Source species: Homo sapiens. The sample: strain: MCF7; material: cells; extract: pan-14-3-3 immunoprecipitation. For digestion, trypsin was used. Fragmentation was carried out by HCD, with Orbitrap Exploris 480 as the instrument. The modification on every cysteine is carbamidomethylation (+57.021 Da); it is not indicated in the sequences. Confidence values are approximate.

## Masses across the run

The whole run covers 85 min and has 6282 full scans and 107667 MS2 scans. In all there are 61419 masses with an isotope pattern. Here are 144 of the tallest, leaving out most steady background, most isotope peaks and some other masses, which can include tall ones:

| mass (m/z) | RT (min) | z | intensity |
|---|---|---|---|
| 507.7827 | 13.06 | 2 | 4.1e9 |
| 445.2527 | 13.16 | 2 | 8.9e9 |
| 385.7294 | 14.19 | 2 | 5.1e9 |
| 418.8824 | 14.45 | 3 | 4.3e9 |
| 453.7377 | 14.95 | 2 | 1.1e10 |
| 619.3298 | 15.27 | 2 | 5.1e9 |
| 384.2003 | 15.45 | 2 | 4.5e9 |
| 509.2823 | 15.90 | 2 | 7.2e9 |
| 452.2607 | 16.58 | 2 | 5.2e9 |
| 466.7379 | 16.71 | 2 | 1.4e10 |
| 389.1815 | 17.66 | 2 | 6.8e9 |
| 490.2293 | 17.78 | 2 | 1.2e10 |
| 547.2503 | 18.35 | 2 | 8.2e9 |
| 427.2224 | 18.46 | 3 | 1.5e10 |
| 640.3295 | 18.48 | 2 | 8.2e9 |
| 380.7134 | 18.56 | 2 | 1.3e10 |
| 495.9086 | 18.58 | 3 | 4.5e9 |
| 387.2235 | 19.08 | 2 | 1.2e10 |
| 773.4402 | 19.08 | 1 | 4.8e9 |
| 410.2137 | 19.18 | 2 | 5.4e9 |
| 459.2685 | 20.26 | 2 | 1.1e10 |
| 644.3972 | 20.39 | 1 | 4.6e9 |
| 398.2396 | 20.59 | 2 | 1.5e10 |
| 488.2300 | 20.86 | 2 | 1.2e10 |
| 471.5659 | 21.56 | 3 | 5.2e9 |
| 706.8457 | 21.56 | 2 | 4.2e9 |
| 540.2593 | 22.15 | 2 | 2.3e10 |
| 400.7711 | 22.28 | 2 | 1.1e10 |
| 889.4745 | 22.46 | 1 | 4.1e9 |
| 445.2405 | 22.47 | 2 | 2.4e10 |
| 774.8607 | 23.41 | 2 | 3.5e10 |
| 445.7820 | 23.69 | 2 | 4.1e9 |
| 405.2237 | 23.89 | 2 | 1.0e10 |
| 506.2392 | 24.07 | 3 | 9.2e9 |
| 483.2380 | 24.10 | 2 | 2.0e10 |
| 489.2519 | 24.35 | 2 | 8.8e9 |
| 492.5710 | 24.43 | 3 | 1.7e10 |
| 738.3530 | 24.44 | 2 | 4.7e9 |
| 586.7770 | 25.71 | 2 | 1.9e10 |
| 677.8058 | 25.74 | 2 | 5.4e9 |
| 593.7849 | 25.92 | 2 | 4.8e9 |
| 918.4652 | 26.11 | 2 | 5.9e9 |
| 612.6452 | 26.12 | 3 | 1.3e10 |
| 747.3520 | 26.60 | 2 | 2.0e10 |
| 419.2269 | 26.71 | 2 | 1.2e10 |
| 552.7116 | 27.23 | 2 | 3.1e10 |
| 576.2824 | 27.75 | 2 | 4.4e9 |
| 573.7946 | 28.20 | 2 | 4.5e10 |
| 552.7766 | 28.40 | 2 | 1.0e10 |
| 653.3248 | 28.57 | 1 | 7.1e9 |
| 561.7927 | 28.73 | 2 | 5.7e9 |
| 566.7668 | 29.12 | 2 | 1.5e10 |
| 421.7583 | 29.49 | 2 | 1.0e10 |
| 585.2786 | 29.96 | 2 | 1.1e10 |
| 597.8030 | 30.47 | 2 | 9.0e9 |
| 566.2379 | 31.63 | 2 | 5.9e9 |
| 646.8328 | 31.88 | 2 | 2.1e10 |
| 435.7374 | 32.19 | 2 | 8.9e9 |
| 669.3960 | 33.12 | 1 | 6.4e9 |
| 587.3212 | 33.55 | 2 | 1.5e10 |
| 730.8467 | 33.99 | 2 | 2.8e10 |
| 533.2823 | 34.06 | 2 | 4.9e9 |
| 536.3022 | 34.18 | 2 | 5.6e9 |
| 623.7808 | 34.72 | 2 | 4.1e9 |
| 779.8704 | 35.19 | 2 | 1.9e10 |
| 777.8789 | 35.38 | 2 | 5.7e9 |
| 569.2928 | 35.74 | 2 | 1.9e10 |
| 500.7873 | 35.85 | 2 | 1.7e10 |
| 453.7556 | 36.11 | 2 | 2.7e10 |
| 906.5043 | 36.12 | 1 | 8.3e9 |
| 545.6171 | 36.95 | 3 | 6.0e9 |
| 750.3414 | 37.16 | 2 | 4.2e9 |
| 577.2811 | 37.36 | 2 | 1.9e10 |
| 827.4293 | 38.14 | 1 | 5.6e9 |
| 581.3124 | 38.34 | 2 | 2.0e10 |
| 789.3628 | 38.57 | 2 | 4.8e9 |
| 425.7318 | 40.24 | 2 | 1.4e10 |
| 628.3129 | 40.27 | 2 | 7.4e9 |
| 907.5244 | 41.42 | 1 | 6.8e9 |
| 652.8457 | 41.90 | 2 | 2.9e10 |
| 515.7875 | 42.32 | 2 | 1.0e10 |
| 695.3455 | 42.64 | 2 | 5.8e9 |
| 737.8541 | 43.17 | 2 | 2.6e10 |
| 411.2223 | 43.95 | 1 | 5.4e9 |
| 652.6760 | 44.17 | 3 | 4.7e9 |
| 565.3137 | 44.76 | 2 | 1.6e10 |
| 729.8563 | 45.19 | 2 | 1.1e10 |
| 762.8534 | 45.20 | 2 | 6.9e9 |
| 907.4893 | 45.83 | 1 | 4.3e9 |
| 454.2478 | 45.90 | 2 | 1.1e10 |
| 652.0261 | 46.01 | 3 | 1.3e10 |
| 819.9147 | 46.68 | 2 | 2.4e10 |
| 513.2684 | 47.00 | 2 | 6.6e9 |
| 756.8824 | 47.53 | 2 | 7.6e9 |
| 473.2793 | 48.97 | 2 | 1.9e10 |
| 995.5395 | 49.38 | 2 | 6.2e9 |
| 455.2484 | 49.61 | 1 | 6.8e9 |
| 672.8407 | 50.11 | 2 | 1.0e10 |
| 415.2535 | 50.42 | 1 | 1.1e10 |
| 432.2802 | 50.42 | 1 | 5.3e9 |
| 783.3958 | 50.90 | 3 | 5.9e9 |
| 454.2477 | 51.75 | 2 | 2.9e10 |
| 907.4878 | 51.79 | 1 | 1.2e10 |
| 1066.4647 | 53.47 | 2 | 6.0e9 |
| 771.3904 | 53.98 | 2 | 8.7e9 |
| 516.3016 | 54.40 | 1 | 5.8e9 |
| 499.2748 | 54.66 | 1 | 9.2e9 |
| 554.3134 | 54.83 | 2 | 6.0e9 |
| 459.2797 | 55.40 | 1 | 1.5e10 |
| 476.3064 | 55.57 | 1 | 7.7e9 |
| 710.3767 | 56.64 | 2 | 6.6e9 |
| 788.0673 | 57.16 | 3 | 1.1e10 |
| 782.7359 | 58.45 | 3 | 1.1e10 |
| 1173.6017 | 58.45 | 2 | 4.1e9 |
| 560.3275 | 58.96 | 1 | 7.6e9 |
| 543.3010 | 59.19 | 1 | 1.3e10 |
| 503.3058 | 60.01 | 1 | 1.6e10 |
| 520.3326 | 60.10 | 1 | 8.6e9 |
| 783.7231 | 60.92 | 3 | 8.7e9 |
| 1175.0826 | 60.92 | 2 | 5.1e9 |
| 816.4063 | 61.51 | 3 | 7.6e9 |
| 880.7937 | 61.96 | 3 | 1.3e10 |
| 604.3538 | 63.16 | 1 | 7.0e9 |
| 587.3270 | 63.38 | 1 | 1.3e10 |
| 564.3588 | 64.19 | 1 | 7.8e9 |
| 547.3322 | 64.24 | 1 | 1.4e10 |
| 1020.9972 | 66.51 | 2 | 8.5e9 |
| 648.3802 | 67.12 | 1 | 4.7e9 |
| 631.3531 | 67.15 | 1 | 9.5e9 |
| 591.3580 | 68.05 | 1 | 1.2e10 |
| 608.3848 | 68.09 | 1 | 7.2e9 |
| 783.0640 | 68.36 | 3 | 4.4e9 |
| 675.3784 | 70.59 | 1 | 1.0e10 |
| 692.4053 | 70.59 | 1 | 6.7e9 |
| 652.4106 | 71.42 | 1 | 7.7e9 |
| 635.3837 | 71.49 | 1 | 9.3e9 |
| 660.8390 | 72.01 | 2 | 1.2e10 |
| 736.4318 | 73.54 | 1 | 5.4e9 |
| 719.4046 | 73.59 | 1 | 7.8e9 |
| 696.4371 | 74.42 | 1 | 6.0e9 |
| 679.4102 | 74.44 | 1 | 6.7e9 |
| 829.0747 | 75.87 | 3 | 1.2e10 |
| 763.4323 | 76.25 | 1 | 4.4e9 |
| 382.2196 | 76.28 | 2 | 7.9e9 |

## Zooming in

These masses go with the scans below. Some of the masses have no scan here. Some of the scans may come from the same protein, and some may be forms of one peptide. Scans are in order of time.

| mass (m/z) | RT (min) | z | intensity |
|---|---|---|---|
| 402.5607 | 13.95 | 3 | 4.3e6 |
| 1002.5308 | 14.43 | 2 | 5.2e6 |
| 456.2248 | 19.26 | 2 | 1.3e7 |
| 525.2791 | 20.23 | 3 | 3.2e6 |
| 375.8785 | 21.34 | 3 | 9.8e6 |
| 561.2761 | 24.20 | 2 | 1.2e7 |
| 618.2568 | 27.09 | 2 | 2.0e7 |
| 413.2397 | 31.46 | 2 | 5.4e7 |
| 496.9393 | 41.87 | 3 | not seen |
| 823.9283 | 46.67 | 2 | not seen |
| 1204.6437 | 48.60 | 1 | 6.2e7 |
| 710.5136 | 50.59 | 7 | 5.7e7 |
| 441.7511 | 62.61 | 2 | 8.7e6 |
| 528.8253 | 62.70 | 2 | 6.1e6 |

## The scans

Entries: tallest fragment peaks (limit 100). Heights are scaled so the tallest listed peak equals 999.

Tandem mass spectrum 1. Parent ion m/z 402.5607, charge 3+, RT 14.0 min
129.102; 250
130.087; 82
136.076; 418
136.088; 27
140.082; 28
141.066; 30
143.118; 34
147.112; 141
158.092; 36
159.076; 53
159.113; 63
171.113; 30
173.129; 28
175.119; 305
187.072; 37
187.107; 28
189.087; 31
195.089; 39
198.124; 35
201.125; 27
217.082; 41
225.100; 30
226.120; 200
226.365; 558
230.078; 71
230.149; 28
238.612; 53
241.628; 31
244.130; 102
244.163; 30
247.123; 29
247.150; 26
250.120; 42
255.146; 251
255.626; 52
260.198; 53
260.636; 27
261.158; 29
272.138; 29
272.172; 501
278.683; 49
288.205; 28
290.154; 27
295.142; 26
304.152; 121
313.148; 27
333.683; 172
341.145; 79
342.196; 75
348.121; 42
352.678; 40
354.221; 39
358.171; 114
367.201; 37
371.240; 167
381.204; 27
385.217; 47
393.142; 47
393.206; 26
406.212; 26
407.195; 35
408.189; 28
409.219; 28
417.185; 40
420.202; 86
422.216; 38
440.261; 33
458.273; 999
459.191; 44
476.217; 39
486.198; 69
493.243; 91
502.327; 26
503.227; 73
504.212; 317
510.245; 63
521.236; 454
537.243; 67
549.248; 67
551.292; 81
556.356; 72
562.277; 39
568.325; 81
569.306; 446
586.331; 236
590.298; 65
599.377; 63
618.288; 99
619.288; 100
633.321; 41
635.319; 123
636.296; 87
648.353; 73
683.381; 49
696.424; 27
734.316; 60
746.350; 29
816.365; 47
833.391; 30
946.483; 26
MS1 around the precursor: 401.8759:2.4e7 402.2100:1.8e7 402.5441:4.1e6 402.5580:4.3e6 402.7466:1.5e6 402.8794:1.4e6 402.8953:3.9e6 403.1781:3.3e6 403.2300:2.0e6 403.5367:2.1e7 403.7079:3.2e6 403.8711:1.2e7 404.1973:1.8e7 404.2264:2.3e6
What each peak is:
m/z 129.102: y1-H2O+
m/z 130.087: y1-NH3+
m/z 147.112: y1+
m/z 225.100: b2+
m/z 255.626: b4++
m/z 260.198: y2+
m/z 295.142: b5-H2O++
m/z 304.152: b5++
m/z 352.678: b6++
m/z 381.204: b3+
m/z 409.219: b7++
m/z 502.327: y4+
m/z 510.245: b4+
m/z 599.377: y5+
m/z 696.424: y6+
m/z 946.483: b8+
Peptide: SHREPPLELK
Chance of being right: 90%
Protein: Actin-related protein 2/3 complex subunit 2 (ARPC2, O15144)

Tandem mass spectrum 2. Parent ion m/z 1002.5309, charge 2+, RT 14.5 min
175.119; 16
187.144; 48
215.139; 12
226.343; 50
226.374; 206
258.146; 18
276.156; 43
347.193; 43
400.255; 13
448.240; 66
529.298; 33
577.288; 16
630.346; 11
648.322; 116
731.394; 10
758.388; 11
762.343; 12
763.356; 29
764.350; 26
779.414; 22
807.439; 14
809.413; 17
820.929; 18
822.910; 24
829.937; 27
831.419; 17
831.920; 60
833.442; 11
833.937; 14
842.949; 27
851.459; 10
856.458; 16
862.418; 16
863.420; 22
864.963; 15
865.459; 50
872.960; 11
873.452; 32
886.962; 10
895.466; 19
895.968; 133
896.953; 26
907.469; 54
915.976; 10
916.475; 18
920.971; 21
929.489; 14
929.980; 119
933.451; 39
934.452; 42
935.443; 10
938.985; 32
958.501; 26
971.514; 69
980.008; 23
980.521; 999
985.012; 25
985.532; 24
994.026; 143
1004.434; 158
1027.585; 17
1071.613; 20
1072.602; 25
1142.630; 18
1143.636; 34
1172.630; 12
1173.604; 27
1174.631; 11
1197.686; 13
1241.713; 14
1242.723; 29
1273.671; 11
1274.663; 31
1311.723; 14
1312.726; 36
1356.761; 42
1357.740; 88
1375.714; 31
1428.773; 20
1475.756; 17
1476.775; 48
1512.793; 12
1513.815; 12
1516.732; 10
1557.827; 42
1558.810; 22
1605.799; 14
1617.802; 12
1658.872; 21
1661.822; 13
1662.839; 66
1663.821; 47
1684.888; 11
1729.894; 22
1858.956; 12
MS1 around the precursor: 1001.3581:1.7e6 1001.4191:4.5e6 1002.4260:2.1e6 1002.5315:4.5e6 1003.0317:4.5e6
What each peak is: none made
Peptide: no reliable match

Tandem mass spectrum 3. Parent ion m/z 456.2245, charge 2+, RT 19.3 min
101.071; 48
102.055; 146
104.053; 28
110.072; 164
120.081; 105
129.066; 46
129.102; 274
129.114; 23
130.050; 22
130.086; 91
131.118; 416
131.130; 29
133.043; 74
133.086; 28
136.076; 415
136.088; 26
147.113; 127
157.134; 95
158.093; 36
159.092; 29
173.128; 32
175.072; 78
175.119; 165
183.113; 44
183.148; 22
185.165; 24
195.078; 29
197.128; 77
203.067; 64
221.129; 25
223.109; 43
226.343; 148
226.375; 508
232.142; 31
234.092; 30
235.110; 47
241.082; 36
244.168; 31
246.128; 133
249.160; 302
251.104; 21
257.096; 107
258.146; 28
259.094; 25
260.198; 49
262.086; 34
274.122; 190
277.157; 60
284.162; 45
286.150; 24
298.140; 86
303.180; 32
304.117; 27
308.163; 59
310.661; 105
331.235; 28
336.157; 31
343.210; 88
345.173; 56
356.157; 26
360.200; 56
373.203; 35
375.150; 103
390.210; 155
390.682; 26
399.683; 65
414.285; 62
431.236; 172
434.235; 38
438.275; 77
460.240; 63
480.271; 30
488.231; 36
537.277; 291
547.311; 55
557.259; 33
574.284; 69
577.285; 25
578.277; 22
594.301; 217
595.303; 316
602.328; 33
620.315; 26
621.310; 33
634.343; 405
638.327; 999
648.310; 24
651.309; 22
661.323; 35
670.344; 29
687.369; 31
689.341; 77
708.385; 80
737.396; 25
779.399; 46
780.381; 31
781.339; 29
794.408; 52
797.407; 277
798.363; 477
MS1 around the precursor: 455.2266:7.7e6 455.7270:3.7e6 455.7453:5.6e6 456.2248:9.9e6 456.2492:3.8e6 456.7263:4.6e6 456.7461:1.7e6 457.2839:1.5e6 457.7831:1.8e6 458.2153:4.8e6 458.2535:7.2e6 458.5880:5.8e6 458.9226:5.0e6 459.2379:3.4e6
What each peak is:
m/z 101.071: imm(Q)
m/z 120.081: imm(F)
m/z 129.114: imm(R)
m/z 133.043: imm(C(cam))
m/z 158.093: y1-NH3+
m/z 175.119: y1+
m/z 246.128: a2+
m/z 274.122: b2+
m/z 286.150: y2-NH3+
m/z 303.180: y2+
m/z 310.661: y5-H2O++
m/z 336.157: internal TFS
m/z 390.210: y3+
m/z 399.683: y6++
m/z 537.277: y4+
m/z 620.315: y5-H2O+
m/z 638.327: y5+
m/z 798.363: y6+
Peptide: LCTFSQR
Chance of being right: 99%
Protein: TBC1 domain family member 7 (TBC1D7, Q9P0N9)

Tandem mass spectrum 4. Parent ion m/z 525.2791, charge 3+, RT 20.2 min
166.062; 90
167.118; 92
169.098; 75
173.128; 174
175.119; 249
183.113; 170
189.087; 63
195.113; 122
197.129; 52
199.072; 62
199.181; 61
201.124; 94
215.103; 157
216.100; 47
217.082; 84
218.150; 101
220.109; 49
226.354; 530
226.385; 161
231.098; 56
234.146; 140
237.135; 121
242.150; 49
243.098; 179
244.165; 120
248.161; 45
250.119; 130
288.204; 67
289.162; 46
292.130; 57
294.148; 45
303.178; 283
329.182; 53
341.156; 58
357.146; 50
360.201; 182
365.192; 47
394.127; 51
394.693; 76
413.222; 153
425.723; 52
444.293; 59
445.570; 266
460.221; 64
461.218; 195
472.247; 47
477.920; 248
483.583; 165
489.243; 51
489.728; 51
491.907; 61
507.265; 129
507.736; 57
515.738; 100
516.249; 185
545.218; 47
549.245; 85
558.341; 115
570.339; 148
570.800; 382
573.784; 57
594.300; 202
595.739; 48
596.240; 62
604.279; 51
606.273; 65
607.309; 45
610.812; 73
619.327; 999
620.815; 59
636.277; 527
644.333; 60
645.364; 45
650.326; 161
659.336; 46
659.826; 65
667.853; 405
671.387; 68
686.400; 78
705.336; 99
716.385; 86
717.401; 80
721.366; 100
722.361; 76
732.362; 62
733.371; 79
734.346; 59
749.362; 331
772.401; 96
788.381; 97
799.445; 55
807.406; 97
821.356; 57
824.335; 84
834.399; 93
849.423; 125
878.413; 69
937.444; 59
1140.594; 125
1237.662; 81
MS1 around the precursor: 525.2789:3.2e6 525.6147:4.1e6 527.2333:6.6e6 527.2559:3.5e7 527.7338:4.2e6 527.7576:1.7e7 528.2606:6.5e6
What each peak is:
m/z 175.119: y1+
m/z 288.204: y2+
m/z 444.293: y4+
m/z 445.570: y12+++
m/z 477.920: y13+++
m/z 558.341: y5+
m/z 570.800: y10++
m/z 610.812: y11-NH3++
m/z 619.327: y11++
m/z 659.336: y12-NH3++
m/z 667.853: y12++
m/z 686.400: y6+
m/z 716.385: y13++
m/z 733.371: b8-H2O+
m/z 1140.594: y10+
Peptide: AAPPPPGYHQNGVIR
Chance of being right: 99%
Protein: Unconventional myosin-Ie (MYO1E, Q12965)

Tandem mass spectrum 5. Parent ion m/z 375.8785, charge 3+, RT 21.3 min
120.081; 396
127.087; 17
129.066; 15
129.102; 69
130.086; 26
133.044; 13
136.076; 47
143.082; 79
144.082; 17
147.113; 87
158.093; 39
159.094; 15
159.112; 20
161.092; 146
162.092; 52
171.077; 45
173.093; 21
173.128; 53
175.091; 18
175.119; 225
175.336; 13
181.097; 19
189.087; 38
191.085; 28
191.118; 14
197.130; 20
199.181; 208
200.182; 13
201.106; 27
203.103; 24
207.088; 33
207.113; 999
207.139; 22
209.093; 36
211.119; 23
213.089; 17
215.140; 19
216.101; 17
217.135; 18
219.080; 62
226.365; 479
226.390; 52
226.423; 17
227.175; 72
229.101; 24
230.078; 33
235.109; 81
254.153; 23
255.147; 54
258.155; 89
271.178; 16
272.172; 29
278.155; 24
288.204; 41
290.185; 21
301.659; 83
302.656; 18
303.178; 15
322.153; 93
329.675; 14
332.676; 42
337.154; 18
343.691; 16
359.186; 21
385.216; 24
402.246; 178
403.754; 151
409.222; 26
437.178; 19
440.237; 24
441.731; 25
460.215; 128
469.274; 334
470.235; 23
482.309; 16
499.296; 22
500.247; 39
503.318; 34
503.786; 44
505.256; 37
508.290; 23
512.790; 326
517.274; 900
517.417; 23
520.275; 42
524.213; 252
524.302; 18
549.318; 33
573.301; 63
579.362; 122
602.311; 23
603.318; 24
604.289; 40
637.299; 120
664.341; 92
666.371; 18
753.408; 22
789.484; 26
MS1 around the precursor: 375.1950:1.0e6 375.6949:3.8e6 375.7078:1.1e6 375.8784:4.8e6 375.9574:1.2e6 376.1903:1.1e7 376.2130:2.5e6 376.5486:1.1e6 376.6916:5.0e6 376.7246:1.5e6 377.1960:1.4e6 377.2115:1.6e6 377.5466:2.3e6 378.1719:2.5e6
What each peak is:
m/z 158.093: y1-NH3+
m/z 161.092: a2+
m/z 171.077: b2-H2O+
m/z 175.119: y1+
m/z 189.087: b2+
m/z 255.147: y2-NH3+
m/z 272.172: y2+
m/z 290.185: y5++
m/z 359.186: internal MAR
m/z 403.754: y7++
m/z 469.274: y8++
m/z 482.309: y4+
m/z 503.786: y9-H2O++
m/z 512.790: y9++
m/z 579.362: y5+
Peptide: TSMARPPLPR
Chance of being right: 99%
Protein: Unconventional myosin-Ie (MYO1E, Q12965)

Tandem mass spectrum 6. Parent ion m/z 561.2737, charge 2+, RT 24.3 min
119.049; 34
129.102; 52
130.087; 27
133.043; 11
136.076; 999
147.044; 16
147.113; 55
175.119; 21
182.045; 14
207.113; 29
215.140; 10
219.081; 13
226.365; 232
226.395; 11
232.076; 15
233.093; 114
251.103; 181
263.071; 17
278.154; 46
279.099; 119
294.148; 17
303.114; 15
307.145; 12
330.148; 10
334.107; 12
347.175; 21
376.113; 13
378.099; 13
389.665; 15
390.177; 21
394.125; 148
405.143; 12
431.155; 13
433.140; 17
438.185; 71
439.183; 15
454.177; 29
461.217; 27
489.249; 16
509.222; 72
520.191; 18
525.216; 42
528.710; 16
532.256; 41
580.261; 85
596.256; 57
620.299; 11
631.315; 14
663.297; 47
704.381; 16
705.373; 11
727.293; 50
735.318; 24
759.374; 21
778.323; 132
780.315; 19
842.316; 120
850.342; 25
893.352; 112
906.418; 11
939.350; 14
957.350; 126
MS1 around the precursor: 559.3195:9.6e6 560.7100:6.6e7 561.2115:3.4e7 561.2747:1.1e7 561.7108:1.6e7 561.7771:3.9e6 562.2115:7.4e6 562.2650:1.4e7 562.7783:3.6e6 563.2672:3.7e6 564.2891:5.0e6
What each peak is:
m/z 129.102: y1-H2O+
m/z 130.087: y1-NH3+
m/z 133.043: imm(C(cam))
m/z 147.113: y1+
m/z 307.145: y2+
m/z 704.381: y6+
Peptide: MGTQLNVACK
Chance of being right: 90%
Protein: Unconventional myosin-IXa (MYO9A, B2RTY4)
Probably co-isolated: YDDM[+15.9949]AACMK, 2+, precursor 560.71. Ions: y2+ 278.154, b2+ 279.099, b3+ 394.125, y3+ 438.185, y4+ 509.222, y5+ 580.261, y6+ 727.293, y7+ 842.316, y8+ 957.350

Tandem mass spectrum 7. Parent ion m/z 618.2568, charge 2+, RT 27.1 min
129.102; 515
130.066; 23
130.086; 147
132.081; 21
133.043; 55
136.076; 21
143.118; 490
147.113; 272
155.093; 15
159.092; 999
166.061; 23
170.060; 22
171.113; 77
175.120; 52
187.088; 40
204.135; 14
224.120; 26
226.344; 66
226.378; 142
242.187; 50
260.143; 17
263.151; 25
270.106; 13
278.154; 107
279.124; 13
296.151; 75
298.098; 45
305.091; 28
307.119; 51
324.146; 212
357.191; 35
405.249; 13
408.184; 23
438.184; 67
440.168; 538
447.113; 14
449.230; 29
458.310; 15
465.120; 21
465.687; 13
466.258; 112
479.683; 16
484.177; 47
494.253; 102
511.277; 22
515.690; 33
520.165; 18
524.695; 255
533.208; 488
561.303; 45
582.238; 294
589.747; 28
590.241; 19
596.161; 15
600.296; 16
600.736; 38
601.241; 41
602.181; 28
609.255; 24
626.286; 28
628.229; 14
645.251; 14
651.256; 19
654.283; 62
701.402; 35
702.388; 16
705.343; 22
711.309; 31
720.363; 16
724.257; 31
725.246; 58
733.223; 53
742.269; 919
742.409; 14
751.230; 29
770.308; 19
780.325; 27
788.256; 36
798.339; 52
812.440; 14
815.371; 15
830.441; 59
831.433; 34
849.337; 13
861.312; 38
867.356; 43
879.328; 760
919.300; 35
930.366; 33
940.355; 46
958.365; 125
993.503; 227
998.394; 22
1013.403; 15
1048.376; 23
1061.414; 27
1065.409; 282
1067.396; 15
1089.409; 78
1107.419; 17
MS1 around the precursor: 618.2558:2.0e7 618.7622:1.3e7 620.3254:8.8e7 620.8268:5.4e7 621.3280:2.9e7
What each peak is:
m/z 129.102: y1-H2O+
m/z 130.086: y1-NH3+
m/z 133.043: imm(C(cam))
m/z 143.118: a2+
m/z 147.113: y1+
m/z 159.092: imm(W)
m/z 171.113: b2+
m/z 260.143: y2-H2O+
m/z 278.154: y2+
m/z 296.151: internal WH-CO
m/z 298.098: internal HC
m/z 305.091: internal CGS
m/z 324.146: internal WH
m/z 357.191: b3+
m/z 438.184: y3+
m/z 440.168: y7++
m/z 465.120: internal CGSC
m/z 466.258: a4+
m/z 479.683: b8++
m/z 484.177: internal WHC
m/z 494.253: b4+
m/z 524.695: y8-NH3++
m/z 533.208: y8++
m/z 582.238: y5+
m/z 589.747: y9++
m/z 609.255: parent-H2O++
m/z 626.286: a5+
m/z 654.283: b5+
m/z 711.309: b6+
m/z 724.257: y6-H2O+
m/z 725.246: y6-NH3+
m/z 742.269: y6+
m/z 780.325: b7-H2O+
m/z 798.339: b7+
m/z 861.312: y7-H2O+
m/z 879.328: y7+
m/z 930.366: a8+
m/z 940.355: b8-H2O+
m/z 958.365: b8+
m/z 1048.376: y8-NH3+
m/z 1061.414: a9+
m/z 1065.409: y8+
m/z 1089.409: b9+
Peptide: GIWHCGSCMK
Chance of being right: 99%
Protein: Large ribosomal subunit protein eL43 (RPL37A, P61513)

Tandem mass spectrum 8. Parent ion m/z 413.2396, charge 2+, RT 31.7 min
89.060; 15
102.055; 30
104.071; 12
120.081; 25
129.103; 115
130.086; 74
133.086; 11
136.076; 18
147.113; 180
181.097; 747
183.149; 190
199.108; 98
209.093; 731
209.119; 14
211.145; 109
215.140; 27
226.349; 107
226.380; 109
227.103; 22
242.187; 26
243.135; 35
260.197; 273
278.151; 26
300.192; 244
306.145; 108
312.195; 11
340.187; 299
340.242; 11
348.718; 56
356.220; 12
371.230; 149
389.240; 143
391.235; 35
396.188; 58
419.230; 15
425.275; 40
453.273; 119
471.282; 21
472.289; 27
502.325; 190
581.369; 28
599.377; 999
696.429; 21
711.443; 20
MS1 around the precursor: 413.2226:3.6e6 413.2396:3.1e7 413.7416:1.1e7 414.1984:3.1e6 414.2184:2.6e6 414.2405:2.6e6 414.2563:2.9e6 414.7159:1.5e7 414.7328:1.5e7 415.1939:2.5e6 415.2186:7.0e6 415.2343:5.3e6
Relative to scan 1, the neutral mass is about 380.20 Da lighter. Recurring here: that scan's y1+, y2+, y4+, y5+ and y6+.
What each peak is:
m/z 102.055: a1+
m/z 129.103: y1-H2O+
m/z 130.086: y1-NH3+
m/z 147.113: y1+
m/z 183.149: internal PL-CO
m/z 199.108: a2+
m/z 209.093: b2-H2O+
m/z 211.145: internal PL
m/z 215.140: internal LE-CO
m/z 227.103: b2+
m/z 242.187: y2-H2O+
m/z 243.135: internal LE
m/z 260.197: y2+
m/z 300.192: y5++
m/z 306.145: b3-H2O+
m/z 340.187: internal PLE
m/z 348.718: y6++
m/z 356.220: internal LEL
m/z 371.230: y3-H2O+
m/z 389.240: y3+
m/z 419.230: b4-H2O+
m/z 453.273: internal PLEL
m/z 502.325: y4+
m/z 581.369: y5-H2O+
m/z 599.377: y5+
m/z 696.429: y6+
Peptide: EPPLELK
Chance of being right: 99%
Protein: Actin-related protein 2/3 complex subunit 2 (ARPC2, O15144)

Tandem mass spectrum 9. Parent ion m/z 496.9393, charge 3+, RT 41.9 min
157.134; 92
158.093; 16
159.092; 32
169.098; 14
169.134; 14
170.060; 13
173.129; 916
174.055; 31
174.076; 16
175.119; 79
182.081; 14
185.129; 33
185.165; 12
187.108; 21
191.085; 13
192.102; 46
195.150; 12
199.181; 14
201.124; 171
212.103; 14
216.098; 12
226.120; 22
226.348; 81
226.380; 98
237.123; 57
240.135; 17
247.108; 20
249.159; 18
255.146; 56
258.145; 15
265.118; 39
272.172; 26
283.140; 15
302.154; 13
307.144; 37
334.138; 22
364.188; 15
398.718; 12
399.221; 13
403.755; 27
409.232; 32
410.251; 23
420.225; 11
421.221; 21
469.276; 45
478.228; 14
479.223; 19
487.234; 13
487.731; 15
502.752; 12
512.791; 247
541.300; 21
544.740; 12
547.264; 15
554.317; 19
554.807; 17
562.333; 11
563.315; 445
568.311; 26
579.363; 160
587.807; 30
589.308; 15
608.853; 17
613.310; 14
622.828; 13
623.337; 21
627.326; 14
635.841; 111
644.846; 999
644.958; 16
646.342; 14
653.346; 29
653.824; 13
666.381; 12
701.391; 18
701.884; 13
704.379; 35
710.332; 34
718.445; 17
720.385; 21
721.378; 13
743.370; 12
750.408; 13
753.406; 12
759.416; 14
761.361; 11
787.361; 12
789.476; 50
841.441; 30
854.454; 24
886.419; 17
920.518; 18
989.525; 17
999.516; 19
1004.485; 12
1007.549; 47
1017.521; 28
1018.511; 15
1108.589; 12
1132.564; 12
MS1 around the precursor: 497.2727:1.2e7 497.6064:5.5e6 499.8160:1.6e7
Against scan 5, this peptide measures about 363.18 Da heavier. Shared peaks include that scan's y1+, y2+, y5+, y7++, y8++ and y9++.
What each peak is:
m/z 158.093: y1-NH3+
m/z 173.129: a2+
m/z 175.119: y1+
m/z 201.124: b2+
m/z 237.123: internal YT-CO
m/z 247.108: internal YT-H2O
m/z 255.146: y2-NH3+
m/z 265.118: internal YT
m/z 272.172: y2+
m/z 364.188: b3+
m/z 403.755: y7++
m/z 469.276: y8++
m/z 512.791: y9++
m/z 554.807: y10-NH3++
m/z 562.333: y5-NH3+
m/z 563.315: y10++
m/z 579.363: y5+
m/z 635.841: y11-H2O++
m/z 644.846: y11++
m/z 701.391: y12++
m/z 718.445: y6-NH3+
m/z 789.476: y7-NH3+
m/z 920.518: y8-NH3+
m/z 1007.549: y9-NH3+
m/z 1108.589: y10-NH3+
Peptide: SLYTSMARPPLPR
Chance of being right: 99%
Protein: Unconventional myosin-Ie (MYO1E, Q12965)

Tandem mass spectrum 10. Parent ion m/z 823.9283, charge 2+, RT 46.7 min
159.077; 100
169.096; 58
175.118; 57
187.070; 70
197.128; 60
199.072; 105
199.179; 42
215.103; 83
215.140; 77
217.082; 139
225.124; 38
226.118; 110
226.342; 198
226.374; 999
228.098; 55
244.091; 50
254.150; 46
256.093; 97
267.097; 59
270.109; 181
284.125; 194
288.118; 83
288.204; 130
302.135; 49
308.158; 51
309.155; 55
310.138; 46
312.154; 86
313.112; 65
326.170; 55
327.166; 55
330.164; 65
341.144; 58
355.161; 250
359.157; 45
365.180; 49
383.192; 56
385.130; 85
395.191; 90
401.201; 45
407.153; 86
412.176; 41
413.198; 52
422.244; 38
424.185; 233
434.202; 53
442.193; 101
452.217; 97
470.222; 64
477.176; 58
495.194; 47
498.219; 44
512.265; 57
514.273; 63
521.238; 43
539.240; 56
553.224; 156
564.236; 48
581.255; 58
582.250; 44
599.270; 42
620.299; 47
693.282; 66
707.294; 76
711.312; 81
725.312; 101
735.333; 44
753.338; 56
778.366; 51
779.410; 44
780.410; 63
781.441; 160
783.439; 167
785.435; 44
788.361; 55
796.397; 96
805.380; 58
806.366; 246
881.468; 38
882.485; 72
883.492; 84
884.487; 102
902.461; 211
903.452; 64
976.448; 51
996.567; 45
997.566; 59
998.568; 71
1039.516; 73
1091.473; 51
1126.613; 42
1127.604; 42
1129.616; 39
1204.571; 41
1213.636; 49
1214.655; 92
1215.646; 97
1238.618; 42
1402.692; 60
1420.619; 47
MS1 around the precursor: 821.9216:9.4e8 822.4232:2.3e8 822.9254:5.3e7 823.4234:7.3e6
What each peak is: none made
Peptide: no peptide assigned
Some peaks fit a peptide that may have been co-isolated: ASEIMVDDEELAQHPATTEDIR, 3+, precursor 824.05. Ions: b2+ 159.077, y1+ 175.118, b3+ 288.118, y2+ 288.204, b4+ 401.201, y8+ 902.461, y9+ 1039.516, y11+ 1238.618

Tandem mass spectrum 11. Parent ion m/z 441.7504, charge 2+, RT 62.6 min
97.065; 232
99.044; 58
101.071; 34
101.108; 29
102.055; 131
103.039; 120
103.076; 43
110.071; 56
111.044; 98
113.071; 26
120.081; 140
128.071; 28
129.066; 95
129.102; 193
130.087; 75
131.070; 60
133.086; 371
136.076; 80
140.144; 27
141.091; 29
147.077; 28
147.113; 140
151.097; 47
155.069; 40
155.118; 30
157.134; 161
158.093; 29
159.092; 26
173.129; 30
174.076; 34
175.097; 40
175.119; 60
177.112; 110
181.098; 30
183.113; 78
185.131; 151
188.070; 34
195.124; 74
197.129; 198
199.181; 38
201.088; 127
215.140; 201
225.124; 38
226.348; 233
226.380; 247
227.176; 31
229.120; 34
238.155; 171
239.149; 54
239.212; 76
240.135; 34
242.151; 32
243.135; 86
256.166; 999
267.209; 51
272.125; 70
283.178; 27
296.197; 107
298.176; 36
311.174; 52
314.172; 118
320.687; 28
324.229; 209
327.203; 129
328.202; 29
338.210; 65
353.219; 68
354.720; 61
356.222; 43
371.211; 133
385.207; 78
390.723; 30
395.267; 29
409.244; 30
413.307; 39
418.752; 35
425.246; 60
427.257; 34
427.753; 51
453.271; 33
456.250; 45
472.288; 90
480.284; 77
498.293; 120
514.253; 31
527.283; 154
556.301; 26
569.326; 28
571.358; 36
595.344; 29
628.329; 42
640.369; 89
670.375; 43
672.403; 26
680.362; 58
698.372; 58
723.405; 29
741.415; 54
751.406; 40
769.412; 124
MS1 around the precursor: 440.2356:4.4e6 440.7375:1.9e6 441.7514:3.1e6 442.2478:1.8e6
What each peak is:
m/z 101.108: imm(K)
m/z 102.055: imm(E)
m/z 129.102: y1-H2O+
m/z 130.087: y1-NH3+
m/z 147.113: y1+
m/z 215.140: a2+
m/z 225.124: b2-H2O+
m/z 243.135: b2+
m/z 314.172: b3+
m/z 320.687: y6++
m/z 385.207: y7++
m/z 409.244: b4-H2O+
m/z 427.257: b4+
m/z 456.250: y4+
m/z 569.326: y5+
m/z 640.369: y6+
m/z 751.406: y7-H2O+
m/z 769.412: y7+
Peptide: IEALPPDK
Chance of being right: 90%
Protein: DENN domain-containing protein 2C (DENND2C, Q68D51) (or a close relative)

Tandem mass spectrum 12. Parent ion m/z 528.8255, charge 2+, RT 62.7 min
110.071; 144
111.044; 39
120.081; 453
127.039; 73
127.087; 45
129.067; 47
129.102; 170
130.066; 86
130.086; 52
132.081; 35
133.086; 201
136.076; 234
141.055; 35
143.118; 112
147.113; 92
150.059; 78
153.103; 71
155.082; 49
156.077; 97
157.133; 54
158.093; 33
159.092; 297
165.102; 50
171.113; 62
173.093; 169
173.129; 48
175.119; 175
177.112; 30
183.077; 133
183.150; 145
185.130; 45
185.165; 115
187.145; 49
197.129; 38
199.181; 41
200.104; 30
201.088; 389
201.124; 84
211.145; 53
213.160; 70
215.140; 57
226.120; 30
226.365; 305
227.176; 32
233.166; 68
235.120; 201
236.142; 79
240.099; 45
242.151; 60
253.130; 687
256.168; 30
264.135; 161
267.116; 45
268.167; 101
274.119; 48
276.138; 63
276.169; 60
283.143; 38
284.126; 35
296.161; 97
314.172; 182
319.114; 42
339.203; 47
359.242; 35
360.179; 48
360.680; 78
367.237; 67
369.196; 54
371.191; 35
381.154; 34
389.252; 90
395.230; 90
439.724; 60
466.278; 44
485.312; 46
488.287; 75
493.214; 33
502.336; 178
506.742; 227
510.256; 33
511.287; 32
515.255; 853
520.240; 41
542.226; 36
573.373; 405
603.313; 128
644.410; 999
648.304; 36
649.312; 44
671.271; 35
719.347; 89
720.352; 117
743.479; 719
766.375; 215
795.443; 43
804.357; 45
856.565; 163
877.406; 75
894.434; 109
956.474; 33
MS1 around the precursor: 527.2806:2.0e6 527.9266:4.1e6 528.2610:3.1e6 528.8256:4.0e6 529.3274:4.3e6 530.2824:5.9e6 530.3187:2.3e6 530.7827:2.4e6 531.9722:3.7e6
What each peak is:
m/z 158.093: y1-NH3+
m/z 173.093: a2+
m/z 175.119: y1+
m/z 183.077: b2-H2O+
m/z 201.088: b2+
m/z 242.151: internal VAA
m/z 256.168: internal AAL
m/z 276.169: y2+
m/z 296.161: b3-H2O+
m/z 314.172: b3+
m/z 389.252: y3+
m/z 395.230: b4-H2O+
m/z 485.312: y4-NH3+
m/z 502.336: y4+
m/z 573.373: y5+
m/z 644.410: y6+
m/z 743.479: y7+
m/z 856.565: y8+
Peptide: EAIVAALLTR
Chance of being right: 99%
Protein: Probable ATP-dependent RNA helicase DDX27 (DDX27, Q96GQ7)

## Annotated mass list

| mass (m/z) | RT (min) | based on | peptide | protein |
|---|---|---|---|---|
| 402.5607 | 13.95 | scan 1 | SHREPPLELK | ARPC2 |
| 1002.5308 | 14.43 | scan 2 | unlabelled | - |
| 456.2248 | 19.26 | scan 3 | LCTFSQR | TBC1D7 |
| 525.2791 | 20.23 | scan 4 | AAPPPPGYHQNGVIR | MYO1E |
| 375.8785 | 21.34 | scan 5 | TSMARPPLPR | MYO1E |
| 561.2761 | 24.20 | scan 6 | MGTQLNVACK | MYO9A |
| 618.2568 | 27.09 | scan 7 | GIWHCGSCMK | RPL37A |
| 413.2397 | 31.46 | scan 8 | EPPLELK | ARPC2 |
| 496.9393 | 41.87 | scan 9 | SLYTSMARPPLPR | MYO1E |
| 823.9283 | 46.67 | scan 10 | unlabelled | - |
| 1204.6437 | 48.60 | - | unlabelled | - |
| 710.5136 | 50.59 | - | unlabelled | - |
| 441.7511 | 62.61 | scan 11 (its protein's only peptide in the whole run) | IEALPPDK | DENND2C (or a close relative) (rests on one peptide) |
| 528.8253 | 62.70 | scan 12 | EAIVAALLTR | DDX27 |

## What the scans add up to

- Scans 1 and 8: 2 peptides of Actin-related protein 2/3 complex subunit 2 (ARPC2, O15144). These scans cover residues 201-210 of its 300 residues.
- Scans 4, 5 and 9: 3 peptides of Unconventional myosin-Ie (MYO1E, Q12965). These scans cover residues 954-968 and 987-999 of its 1108 residues.